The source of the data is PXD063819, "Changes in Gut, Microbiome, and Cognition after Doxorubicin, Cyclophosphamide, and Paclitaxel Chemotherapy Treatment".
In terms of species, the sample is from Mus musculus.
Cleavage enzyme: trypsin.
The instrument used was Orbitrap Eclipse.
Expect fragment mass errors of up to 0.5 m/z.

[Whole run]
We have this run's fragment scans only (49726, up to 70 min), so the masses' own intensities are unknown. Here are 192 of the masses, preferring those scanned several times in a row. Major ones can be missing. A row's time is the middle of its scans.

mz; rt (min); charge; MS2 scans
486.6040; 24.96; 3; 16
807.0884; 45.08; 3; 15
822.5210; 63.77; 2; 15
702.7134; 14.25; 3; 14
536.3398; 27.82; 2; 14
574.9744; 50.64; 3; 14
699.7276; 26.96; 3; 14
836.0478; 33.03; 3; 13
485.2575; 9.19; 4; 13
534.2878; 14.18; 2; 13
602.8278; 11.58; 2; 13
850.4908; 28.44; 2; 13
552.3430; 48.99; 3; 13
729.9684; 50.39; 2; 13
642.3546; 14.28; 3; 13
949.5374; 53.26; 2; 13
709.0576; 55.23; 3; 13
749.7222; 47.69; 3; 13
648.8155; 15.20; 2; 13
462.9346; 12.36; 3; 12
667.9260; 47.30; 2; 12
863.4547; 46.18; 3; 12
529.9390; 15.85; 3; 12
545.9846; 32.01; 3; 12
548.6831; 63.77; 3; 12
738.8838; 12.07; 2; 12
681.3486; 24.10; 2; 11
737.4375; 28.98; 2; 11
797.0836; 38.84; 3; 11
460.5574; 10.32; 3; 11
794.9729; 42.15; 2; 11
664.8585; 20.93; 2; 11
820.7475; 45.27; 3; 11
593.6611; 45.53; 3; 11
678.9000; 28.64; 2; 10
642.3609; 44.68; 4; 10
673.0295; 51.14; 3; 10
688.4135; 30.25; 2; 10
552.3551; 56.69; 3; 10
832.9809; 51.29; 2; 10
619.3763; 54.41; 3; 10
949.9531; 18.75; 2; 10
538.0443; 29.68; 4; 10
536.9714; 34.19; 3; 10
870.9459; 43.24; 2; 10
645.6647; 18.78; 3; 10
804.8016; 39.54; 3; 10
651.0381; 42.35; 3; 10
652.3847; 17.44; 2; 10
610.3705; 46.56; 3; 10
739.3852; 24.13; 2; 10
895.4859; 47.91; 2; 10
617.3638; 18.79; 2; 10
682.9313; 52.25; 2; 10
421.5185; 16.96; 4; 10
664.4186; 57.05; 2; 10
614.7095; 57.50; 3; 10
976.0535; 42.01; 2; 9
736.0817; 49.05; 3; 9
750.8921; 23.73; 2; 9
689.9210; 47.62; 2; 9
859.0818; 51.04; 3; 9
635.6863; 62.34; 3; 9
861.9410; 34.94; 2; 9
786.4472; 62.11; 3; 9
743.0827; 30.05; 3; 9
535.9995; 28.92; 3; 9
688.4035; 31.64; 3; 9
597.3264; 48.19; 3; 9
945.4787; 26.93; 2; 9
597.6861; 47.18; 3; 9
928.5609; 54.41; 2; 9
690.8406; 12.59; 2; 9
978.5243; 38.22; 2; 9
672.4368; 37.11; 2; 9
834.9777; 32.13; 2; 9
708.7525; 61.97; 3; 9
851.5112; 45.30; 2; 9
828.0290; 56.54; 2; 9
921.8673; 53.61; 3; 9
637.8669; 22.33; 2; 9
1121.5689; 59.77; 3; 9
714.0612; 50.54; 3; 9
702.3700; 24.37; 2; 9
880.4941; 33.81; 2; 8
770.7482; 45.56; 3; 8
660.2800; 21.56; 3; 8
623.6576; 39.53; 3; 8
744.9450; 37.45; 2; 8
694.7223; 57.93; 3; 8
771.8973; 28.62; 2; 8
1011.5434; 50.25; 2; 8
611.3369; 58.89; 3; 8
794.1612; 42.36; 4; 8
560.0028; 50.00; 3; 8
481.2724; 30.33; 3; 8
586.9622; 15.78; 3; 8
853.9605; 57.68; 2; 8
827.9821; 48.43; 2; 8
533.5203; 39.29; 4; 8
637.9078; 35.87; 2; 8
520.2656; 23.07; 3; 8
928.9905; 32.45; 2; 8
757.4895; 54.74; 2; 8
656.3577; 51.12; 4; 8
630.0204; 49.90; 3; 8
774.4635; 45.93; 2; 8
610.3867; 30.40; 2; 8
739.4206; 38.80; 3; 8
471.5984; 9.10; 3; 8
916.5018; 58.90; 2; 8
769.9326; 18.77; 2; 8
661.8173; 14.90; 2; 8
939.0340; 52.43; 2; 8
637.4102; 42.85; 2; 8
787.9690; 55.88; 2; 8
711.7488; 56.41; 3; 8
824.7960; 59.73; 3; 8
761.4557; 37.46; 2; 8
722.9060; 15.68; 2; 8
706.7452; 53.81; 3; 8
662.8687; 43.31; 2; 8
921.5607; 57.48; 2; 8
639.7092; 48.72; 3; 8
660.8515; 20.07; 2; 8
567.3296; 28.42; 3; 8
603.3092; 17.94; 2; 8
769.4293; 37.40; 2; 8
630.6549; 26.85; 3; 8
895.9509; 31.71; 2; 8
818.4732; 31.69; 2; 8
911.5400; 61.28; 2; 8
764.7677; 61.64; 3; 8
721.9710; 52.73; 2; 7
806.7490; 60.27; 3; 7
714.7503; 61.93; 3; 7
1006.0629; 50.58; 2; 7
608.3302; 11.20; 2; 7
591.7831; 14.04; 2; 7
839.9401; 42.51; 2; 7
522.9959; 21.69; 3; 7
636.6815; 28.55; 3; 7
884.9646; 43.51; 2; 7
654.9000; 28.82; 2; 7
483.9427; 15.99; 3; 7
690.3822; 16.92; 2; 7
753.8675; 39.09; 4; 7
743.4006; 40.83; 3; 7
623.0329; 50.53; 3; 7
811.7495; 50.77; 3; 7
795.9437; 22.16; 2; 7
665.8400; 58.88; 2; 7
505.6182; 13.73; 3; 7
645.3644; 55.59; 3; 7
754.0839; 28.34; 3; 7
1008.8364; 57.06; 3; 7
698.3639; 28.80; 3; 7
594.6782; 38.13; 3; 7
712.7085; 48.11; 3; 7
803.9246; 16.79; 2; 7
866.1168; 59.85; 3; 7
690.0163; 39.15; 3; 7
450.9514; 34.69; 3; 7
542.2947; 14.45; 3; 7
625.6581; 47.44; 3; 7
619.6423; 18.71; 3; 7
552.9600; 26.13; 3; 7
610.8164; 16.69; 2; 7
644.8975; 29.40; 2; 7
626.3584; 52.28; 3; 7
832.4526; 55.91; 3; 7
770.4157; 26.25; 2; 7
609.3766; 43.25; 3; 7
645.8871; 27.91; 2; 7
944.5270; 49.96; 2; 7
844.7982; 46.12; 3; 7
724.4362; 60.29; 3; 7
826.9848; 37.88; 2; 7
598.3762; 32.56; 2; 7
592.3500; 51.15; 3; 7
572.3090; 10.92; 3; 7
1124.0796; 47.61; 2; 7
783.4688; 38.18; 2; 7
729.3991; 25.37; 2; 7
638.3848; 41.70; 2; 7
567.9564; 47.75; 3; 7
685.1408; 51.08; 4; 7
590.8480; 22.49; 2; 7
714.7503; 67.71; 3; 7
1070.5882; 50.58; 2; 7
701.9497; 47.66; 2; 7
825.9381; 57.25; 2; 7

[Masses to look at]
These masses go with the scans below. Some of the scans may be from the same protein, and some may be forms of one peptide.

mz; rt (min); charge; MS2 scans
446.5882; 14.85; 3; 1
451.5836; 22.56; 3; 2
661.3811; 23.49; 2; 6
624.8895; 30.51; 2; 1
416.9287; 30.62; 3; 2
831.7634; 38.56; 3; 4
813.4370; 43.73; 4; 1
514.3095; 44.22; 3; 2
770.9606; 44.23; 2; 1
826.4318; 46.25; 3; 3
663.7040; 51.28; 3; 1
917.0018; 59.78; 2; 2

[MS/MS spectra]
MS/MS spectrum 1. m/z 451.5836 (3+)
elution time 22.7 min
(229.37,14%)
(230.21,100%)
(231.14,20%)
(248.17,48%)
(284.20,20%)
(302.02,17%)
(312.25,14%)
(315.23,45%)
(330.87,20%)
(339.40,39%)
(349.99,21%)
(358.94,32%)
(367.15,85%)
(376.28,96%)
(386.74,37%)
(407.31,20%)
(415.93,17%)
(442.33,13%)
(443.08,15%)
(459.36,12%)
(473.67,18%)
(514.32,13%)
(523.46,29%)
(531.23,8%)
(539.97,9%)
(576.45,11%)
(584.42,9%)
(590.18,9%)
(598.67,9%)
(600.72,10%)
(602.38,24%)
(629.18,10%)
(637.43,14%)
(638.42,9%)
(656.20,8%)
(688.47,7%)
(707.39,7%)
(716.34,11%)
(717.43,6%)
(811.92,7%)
Assigned peaks:
376.28: y1 +K(tmt)
523.46: y2 +F
637.43: y3 +N
367.15: b1 +(tmt)-H
514.32: b2 +F
315.23: b3^2 +D
716.34: b4 +S
358.94: b4^2
415.93: b5^2 +N
707.39: y4-NH3
Proposed sequence: (tmt)-HFDSNFK(tmt) - confident, 99%

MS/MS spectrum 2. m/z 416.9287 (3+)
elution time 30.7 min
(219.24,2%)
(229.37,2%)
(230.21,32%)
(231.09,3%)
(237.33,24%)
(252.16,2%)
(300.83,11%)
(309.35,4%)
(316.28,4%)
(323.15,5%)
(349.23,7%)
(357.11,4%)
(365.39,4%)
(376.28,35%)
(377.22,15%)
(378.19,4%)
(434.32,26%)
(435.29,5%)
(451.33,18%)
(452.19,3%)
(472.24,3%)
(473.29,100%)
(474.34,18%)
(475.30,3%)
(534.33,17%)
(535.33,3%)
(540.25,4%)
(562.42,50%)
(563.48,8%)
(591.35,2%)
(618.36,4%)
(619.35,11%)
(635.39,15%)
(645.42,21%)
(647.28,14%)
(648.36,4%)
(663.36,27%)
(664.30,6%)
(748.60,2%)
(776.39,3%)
Assigned peaks:
376.28: y1 +K(tmt)
473.29: y2 +P
237.33: y2^2
434.32: b2 +(tmt)-FG
562.42: b3 +Q
663.36: b4 +T
776.39: b5 +L
645.42: b4-H2O
323.15: b4-H2O^2
349.23: a1
534.33: a3
435.29: b2 13C
474.34: y2 13C
563.48: b3 13C
664.30: b4 13C
Proposed sequence: (tmt)-FGQTLPK(tmt) - confident, 99%

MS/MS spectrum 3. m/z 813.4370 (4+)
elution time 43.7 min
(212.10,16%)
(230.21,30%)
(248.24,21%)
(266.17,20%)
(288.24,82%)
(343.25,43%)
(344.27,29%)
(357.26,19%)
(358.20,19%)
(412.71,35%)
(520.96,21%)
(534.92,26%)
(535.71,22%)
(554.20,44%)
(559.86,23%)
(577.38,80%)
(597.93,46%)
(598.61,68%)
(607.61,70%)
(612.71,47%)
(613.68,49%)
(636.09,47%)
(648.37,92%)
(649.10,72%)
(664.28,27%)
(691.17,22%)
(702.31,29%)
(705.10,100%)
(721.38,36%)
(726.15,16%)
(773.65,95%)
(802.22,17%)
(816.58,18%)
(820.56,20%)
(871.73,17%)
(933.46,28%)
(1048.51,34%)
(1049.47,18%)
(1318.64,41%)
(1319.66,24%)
Assigned peaks:
288.24: y2 +IR
721.38: y6
820.56: y7 +V
933.46: y8 +L
1048.51: y9 +D
1318.64: y13
520.96: b5^2
577.38: b6^2 +I
648.37: b8^2 +AA
705.10: b9^2 +I
802.22: b11^2 +HG
607.61: b13^3 +GC(cam)
664.28: b15^3 +IG
702.31: b17^3 +GG
773.65: b10^2 or b19^3
816.58: a3 or y16-NH3^2
1319.66: y13 13C
Proposed sequence: (tmt)-C(cam)PK(tmt)PVIAAIHGGC(cam)IGGGVDLVSAC(cam)DIR - confident, 99%

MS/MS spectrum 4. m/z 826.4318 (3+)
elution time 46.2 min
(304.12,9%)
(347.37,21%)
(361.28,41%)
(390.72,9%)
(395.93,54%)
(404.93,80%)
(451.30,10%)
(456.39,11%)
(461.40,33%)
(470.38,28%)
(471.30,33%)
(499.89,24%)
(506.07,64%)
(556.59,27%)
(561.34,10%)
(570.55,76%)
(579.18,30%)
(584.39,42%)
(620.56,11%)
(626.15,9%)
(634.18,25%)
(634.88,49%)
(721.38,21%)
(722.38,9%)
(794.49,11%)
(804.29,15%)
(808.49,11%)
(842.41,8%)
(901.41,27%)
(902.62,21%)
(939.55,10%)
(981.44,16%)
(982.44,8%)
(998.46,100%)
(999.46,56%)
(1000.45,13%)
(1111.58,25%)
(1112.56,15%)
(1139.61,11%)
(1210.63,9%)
Assigned peaks:
304.12: y2 +ER
561.34: y4 +QE
804.29: y6 +GW
901.41: y7 +P
451.30: y7^2
998.46: y8 +P
499.89: y8^2
1111.58: y9 +L
556.59: y9^2
1210.63: y10 +V
471.30: b2 +(tmt)-LQ
584.39: b3 +I
721.38: b4 +H
361.28: b4^2
808.49: b5 +S
404.93: b5^2
939.55: b6 +M
470.38: b6^2
506.07: b7^2 +A
1139.61: b8 +E
570.55: b8^2
634.18: b9^2 +Q
981.44: y8-NH3
722.38: b4 13C
982.44: y8-NH3 13C
999.46: y8 13C
1112.56: y9 13C
Proposed sequence: (tmt)-LQIHSMAEQVLPPGWQEER - confident, 99%

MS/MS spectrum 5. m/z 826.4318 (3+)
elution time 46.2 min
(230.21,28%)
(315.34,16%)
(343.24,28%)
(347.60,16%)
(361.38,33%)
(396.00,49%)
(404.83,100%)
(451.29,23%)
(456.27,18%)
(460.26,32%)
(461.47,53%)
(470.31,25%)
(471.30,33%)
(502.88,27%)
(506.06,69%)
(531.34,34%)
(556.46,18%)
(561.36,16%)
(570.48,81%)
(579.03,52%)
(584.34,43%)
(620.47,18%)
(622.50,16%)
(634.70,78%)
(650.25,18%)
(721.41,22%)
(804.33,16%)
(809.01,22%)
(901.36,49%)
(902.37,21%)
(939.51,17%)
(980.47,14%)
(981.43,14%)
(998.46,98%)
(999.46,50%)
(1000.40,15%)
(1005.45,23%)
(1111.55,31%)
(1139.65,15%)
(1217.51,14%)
The same precursor as scan 4 and at about the same time. Shared peaks include scan 4's b7^2, b8, b8^2, y6, y7, y7^2, y8 and y9.
Assigned peaks:
804.33: y6
901.36: y7 +P
451.29: y7^2
998.46: y8 +P
1111.55: y9 +L
343.24: b1 +(tmt)-L
471.30: b2 +Q
584.34: b3 +I
721.41: b4 +H
361.38: b4^2
404.83: b5^2 +S
939.51: b6 +M
470.31: b6^2
506.06: b7^2 +A
1139.65: b8 +E
570.48: b8^2
634.70: b9^2 +Q
980.47: y8-H2O
315.34: a1
556.46: y9^2 or a3
561.36: y4 or b8-H2O^2
902.37: y7 13C
999.46: y8 13C
Proposed sequence: (tmt)-LQIHSMAEQVLPPGWQEER - confident, 99%

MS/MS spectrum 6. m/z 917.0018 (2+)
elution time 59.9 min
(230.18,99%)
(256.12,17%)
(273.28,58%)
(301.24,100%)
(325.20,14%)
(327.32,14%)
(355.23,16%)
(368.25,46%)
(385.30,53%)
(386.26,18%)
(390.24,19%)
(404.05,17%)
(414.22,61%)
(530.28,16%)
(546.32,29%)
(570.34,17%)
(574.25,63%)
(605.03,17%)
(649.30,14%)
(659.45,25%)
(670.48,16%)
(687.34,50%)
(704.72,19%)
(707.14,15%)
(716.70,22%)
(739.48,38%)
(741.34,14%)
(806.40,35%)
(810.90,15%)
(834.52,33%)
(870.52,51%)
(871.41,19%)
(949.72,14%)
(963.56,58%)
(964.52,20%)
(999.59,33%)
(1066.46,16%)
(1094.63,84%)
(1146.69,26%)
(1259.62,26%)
Assigned peaks:
385.30: y3 +PLR
739.48: y7
870.52: y8 +M
999.59: y9 +E
1146.69: y10 +F
1259.62: y11 +L
301.24: b1 +(tmt)-A
414.22: b2 +L
687.34: b4 +C(cam)L
834.52: b5 +F
963.56: b6 +E
1094.63: b7 +M
368.25: y3-NH3
273.28: a1
546.32: a3
659.45: a4
574.25: b3 or y10^2
871.41: y8 13C
964.52: b6 13C
Proposed sequence: (tmt)-ALC(cam)LFEMPTGVPLR - confident, 99%

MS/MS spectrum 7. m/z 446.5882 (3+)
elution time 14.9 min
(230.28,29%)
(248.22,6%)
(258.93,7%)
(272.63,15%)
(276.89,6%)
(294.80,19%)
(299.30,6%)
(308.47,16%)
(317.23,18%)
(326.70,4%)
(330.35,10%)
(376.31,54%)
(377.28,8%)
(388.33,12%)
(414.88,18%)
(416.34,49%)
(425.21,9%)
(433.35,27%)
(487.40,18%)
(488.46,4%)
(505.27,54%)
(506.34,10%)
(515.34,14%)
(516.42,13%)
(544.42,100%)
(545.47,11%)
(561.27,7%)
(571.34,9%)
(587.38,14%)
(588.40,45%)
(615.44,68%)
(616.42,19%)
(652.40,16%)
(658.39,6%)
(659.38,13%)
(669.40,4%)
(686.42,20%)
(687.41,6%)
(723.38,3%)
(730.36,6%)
Assigned peaks:
376.31: y1 +K(tmt)
505.27: y2 +E
652.40: y3 +M(ox)
326.70: y3^2
723.38: y4 +A
317.23: b1 +(tmt)-S
416.34: b2 +V
544.42: b3 +Q
615.44: b4 +A
308.47: b4^2
686.42: b5 +A
487.40: y2-H2O
299.30: b4-H2O^2
669.40: b5-NH3
388.33: a2
377.28: y1 13C
488.46: y2-H2O 13C
506.34: y2 13C
545.47: b3 13C
616.42: b4 13C
687.41: b5 13C
Proposed sequence: (tmt)-SVQAAM(ox)EK(tmt) - confident, 99%

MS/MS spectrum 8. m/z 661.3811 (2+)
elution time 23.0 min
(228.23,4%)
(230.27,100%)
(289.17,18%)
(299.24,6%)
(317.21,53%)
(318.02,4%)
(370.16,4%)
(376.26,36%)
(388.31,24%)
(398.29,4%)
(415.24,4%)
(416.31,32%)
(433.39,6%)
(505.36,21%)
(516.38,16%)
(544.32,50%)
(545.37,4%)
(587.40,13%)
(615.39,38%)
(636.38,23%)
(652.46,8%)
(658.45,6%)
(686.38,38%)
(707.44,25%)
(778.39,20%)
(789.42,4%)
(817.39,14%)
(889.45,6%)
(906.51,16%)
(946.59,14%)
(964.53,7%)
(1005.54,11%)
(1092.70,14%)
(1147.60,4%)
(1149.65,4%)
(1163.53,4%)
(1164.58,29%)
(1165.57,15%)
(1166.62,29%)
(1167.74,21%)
Compared with scan 7, the neutral mass is about 16.00 Da lighter. The peaks in common include scan 7's b1, b2, b3, b4, b5, y1 and y2. Shifted by that mass: that scan's y3 to 636.38, y4 to 707.44.
Assigned peaks:
376.26: y1 +K(tmt)
505.36: y2 +E
636.38: y3 +M
707.44: y4 +A
778.39: y5 +A
906.51: y6 +Q
1005.54: y7 +V
317.21: b1 +(tmt)-S
416.31: b2 +V
544.32: b3 +Q
615.39: b4 +A
686.38: b5 +A
817.39: b6 +M
946.59: b7 +E
889.45: y6-NH3
398.29: b2-H2O
289.17: a1
388.31: a2
516.38: a3
587.40: a4
658.45: a5
789.42: a6
652.46: parent-H2O^2
545.37: b3 13C
Proposed sequence: (tmt)-SVQAAMEK(tmt) - confident, 99%

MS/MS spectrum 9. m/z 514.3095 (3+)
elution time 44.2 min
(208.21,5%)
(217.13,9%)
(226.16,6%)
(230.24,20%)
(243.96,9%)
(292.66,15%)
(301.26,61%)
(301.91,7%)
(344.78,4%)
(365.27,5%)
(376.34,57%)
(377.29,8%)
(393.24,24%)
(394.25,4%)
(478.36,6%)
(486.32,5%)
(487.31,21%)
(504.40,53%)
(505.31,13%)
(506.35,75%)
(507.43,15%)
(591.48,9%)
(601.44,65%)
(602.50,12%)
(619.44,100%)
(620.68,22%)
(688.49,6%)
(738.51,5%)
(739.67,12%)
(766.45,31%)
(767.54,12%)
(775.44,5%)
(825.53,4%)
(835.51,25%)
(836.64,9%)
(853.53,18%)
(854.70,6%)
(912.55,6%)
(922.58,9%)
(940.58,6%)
Assigned peaks:
376.34: y1 +K(tmt)
504.40: y2 +Q
601.44: y3 +P
301.26: y3^2
688.49: y4 +S
344.78: y4^2
775.44: y5 +S
922.58: y6 +F
393.24: b1 +(tmt)-Y
506.35: b2 +L
619.44: b3 +L
766.45: b4 +F
853.53: b5 +S
940.58: b6 +S
486.32: y2-H2O
487.31: y2-NH3
835.51: b5-H2O
365.27: a1
478.36: a2
591.48: a3
377.29: y1 13C
394.25: b1 13C
505.31: y2 13C
507.43: b2 13C
602.50: y3 13C
767.54: b4 13C
836.64: b5-H2O 13C
854.70: b5 13C
Proposed sequence: (tmt)-YLLFSSPQK(tmt) - confident, 99%

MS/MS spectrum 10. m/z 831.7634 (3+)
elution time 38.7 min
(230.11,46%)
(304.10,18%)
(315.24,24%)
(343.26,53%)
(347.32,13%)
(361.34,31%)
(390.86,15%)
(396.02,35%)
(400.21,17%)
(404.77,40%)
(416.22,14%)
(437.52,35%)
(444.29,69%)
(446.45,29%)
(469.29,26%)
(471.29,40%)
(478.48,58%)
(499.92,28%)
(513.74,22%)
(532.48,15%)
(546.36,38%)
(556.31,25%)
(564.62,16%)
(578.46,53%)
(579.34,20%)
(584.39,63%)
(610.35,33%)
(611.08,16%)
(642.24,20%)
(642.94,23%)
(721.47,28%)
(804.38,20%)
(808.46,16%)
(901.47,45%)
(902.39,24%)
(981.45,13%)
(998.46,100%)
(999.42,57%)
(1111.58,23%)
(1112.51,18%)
Relative to scan 4, the neutral mass is about 15.99 Da heavier. Recurring here: that scan's b5^2, y2, y6, y7, y8, y8^2, y9 and y9^2. Shifted by that mass, divided by the ion's charge: that scan's b6^2 to 478.48, b7^2 to 513.74, b8^2 to 578.46, b9^2 to 642.24.
Assigned peaks:
304.10: y2 +ER
804.38: y6
901.47: y7 +P
998.46: y8 +P
499.92: y8^2
1111.58: y9 +L
556.31: y9^2
343.26: b1 +(tmt)-L
471.29: b2 +Q
584.39: b3 +I
721.47: b4 +H
361.34: b4^2
808.46: b5 +S
404.77: b5^2
478.48: b6^2 +M(ox)
513.74: b7^2 +A
578.46: b8^2 +E
642.24: b9^2 +Q
416.22: y3-NH3
981.45: y8-NH3
315.24: a1
902.39: y7 13C
999.42: y8 13C
1112.51: y9 13C
Proposed sequence: (tmt)-LQIHSM(ox)AEQVLPPGWQEER - confident, 99%

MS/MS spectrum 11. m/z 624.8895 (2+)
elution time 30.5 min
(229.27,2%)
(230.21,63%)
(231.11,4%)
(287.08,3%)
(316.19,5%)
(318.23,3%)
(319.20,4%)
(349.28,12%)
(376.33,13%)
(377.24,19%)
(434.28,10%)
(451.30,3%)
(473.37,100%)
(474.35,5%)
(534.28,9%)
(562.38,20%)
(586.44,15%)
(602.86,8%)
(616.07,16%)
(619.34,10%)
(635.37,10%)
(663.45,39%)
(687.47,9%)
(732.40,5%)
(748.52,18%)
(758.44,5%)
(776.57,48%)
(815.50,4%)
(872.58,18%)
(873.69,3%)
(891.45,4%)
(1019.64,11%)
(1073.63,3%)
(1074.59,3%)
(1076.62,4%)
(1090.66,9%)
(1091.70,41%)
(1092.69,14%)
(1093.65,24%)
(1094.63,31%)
The same neutral mass as scan 2, at another charge and at about the same time. Recurring here: scan 2's b2, b3, b4, b5, y1 and y2.
Assigned peaks:
376.33: y1 +K(tmt)
473.37: y2 +P
586.44: y3 +L
687.47: y4 +T
815.50: y5 +Q
872.58: y6 +G
377.24: b1 +(tmt)-F
434.28: b2 +G
562.38: b3 +Q
663.45: b4 +T
776.57: b5 +L
758.44: b5-H2O
349.28: a1
534.28: a3
635.37: a4
748.52: a5
616.07: parent-H2O^2
474.35: y2 13C
873.69: y6 13C
Proposed sequence: (tmt)-FGQTLPK(tmt) - confident, 99%

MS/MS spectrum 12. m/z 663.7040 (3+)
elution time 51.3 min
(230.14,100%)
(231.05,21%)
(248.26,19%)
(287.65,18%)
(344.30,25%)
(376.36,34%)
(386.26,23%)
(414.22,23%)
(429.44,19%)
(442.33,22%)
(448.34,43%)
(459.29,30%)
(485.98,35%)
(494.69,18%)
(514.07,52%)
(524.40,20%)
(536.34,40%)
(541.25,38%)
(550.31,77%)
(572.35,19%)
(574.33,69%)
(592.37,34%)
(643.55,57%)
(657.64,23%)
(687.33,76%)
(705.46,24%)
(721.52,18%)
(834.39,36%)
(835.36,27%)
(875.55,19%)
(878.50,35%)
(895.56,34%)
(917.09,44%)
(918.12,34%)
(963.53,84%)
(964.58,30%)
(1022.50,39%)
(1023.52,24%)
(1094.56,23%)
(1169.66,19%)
Compared with scan 6, this peptide measures about 156.10 Da heavier. Recurring here: that scan's b2, b4, b5, b6 and b7. Moved by the same mass: that scan's y3 to 541.25 (y4 here), y7 to 895.56 (y8 here).
Assigned peaks:
541.25: y4
895.56: y8
448.34: y8^2
514.07: y9^2 +M
414.22: b2 +(tmt)-AL
574.33: b3 +C(cam)
287.65: b3^2
687.33: b4 +L
344.30: b4^2
834.39: b5 +F
963.53: b6 +E
1094.56: b7 +M
386.26: a2
657.64: parent-H2O^3
964.58: b6 13C
Proposed sequence: (tmt)-ALC(cam)LFEMPTGVPLRR - confident, 99%

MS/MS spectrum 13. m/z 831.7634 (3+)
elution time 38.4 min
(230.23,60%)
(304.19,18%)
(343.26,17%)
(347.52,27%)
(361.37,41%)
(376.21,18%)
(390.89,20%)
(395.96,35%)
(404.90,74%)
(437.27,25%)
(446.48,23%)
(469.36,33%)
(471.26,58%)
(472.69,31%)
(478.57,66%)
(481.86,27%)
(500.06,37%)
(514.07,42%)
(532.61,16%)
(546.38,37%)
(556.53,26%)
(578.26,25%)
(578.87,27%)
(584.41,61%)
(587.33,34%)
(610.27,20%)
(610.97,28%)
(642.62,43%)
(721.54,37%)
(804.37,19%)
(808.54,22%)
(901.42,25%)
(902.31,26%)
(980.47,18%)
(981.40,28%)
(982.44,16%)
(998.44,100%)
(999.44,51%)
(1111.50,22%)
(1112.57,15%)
The same precursor as scan 10 and at about the same time. Recurring here: scan 10's b8^2, b9^2, y2, y6, y7, y8, y8^2 and y9.
Assigned peaks:
304.19: y2 +ER
804.37: y6
901.42: y7 +P
998.44: y8 +P
500.06: y8^2
1111.50: y9 +L
343.26: b1 +(tmt)-L
471.26: b2 +Q
584.41: b3 +I
721.54: b4 +H
361.37: b4^2
808.54: b5 +S
404.90: b5^2
478.57: b6^2 +M(ox)
514.07: b7^2 +A
578.26: b8^2 +E
642.62: b9^2 +Q
980.47: y8-H2O
981.40: y8-NH3
556.53: y9^2 or a3
982.44: y8-NH3 13C
999.44: y8 13C
1112.57: y9 13C
Proposed sequence: (tmt)-LQIHSM(ox)AEQVLPPGWQEER - confident, 99%

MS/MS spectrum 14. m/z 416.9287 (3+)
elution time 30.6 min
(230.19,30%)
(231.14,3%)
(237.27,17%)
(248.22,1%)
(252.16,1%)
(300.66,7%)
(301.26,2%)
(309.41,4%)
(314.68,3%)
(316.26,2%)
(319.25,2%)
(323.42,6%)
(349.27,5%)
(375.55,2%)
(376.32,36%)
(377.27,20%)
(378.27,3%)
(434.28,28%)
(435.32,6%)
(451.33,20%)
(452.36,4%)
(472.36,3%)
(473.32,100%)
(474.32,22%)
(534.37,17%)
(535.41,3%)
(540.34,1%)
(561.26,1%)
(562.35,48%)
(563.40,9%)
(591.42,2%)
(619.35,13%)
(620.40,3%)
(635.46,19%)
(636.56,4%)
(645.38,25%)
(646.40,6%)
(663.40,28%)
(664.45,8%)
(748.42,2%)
Same precursor as scan 2 and at about the same time. Shared peaks include scan 2's b2, b3, b4, y1, y2 and y2^2.
Assigned peaks:
376.32: y1 +K(tmt)
473.32: y2 +P
237.27: y2^2
434.28: b2 +(tmt)-FG
562.35: b3 +Q
663.40: b4 +T
645.38: b4-H2O
349.27: a1
534.37: a3
435.32: b2 13C
474.32: y2 13C
563.40: b3 13C
664.45: b4 13C
Proposed sequence: (tmt)-FGQTLPK(tmt) - confident, 99%

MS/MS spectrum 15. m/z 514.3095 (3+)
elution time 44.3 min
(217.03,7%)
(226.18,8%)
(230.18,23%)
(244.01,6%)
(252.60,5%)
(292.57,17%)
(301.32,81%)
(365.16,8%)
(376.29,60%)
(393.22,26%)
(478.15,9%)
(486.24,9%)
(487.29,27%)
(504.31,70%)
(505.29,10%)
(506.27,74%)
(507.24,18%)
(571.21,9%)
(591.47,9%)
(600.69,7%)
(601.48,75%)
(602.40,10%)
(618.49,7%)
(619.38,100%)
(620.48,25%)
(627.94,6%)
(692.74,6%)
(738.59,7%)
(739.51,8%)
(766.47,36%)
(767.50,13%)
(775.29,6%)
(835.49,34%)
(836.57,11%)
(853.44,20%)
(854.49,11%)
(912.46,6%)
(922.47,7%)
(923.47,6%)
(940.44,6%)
The same precursor as scan 9 and at about the same time. Shared peaks include that scan's b4, b5, b6, y1, y2, y3, y3^2 and y5.
Assigned peaks:
376.29: y1 +K(tmt)
504.31: y2 +Q
252.60: y2^2
601.48: y3 +P
301.32: y3^2
775.29: y5 +SS
393.22: b1 +(tmt)-Y
506.27: b2 +L
619.38: b3 +L
766.47: b4 +F
853.44: b5 +S
940.44: b6 +S
486.24: y2-H2O
487.29: y2-NH3
835.49: b5-H2O
365.16: a1
591.47: a3
505.29: y2 13C
507.24: b2 13C
602.40: y3 13C
620.48: b3 13C
767.50: b4 13C
836.57: b5-H2O 13C
854.49: b5 13C
Proposed sequence: (tmt)-YLLFSSPQK(tmt) - confident, 99%

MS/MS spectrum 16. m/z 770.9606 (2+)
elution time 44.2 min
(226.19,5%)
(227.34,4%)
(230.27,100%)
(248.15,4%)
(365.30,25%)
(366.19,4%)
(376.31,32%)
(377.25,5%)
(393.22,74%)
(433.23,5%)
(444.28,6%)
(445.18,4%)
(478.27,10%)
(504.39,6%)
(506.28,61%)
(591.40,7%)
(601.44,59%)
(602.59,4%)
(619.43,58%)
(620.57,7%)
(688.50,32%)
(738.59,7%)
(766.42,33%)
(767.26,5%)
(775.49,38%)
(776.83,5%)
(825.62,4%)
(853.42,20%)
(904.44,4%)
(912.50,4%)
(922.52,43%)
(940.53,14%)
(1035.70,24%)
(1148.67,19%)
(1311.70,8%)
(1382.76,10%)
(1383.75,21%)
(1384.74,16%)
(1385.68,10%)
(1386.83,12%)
The same neutral mass as scan 9, at another charge and at about the same time. Recurring here: that scan's b5, b6, y1, y2, y3, y4, y5 and y6.
Assigned peaks:
376.31: y1 +K(tmt)
504.39: y2 +Q
601.44: y3 +P
688.50: y4 +S
775.49: y5 +S
922.52: y6 +F
1035.70: y7 +L
1148.67: y8 +L
393.22: b1 +(tmt)-Y
506.28: b2 +L
619.43: b3 +L
766.42: b4 +F
853.42: b5 +S
940.53: b6 +S
904.44: y6-H2O
365.30: a1
478.27: a2
591.40: a3
738.59: a4
825.62: a5
912.50: a6
377.25: y1 13C
602.59: y3 13C
620.57: b3 13C
767.26: b4 13C
Proposed sequence: (tmt)-YLLFSSPQK(tmt) - confident, 99%

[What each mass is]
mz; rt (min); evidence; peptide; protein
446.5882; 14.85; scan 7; (tmt)-SVQAAM(ox)EK(tmt); Ech1
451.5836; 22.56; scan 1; (tmt)-HFDSNFK(tmt); Aoc1
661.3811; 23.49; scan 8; (tmt)-SVQAAMEK(tmt); Ech1
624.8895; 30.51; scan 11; (tmt)-FGQTLPK(tmt); Aoc1
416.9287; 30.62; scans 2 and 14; (tmt)-FGQTLPK(tmt); Aoc1
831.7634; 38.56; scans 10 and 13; (tmt)-LQIHSM(ox)AEQVLPPGWQEER; Aoc1
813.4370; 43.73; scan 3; (tmt)-C(cam)PK(tmt)PVIAAIHGGC(cam)IGGGVDLVSAC(cam)DIR; Ech1
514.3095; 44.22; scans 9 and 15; (tmt)-YLLFSSPQK(tmt); Aoc1
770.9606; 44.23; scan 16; (tmt)-YLLFSSPQK(tmt); Aoc1
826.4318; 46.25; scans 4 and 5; (tmt)-LQIHSMAEQVLPPGWQEER; Aoc1
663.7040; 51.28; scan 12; (tmt)-ALC(cam)LFEMPTGVPLRR; Aoc1
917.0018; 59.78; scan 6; (tmt)-ALC(cam)LFEMPTGVPLR; Aoc1

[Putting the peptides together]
- Scans 1, 2, 4, 5, 6, 9, 10, 11, 12, 13, 14, 15 and 16: 6 peptides of Diamine oxidase [copper-containing] (Aoc1, Q8JZQ5). These scans cover residues 415-436, 569-584 and 595-613 of its 751 residues.
- Scans 3, 7 and 8: 2 peptides of Delta(3,5)-Delta(2,4)-dienoyl-CoA isomerase, mitochondrial (Ech1, O35459). These scans cover residues 158-184 and 309-316 of its 327 residues.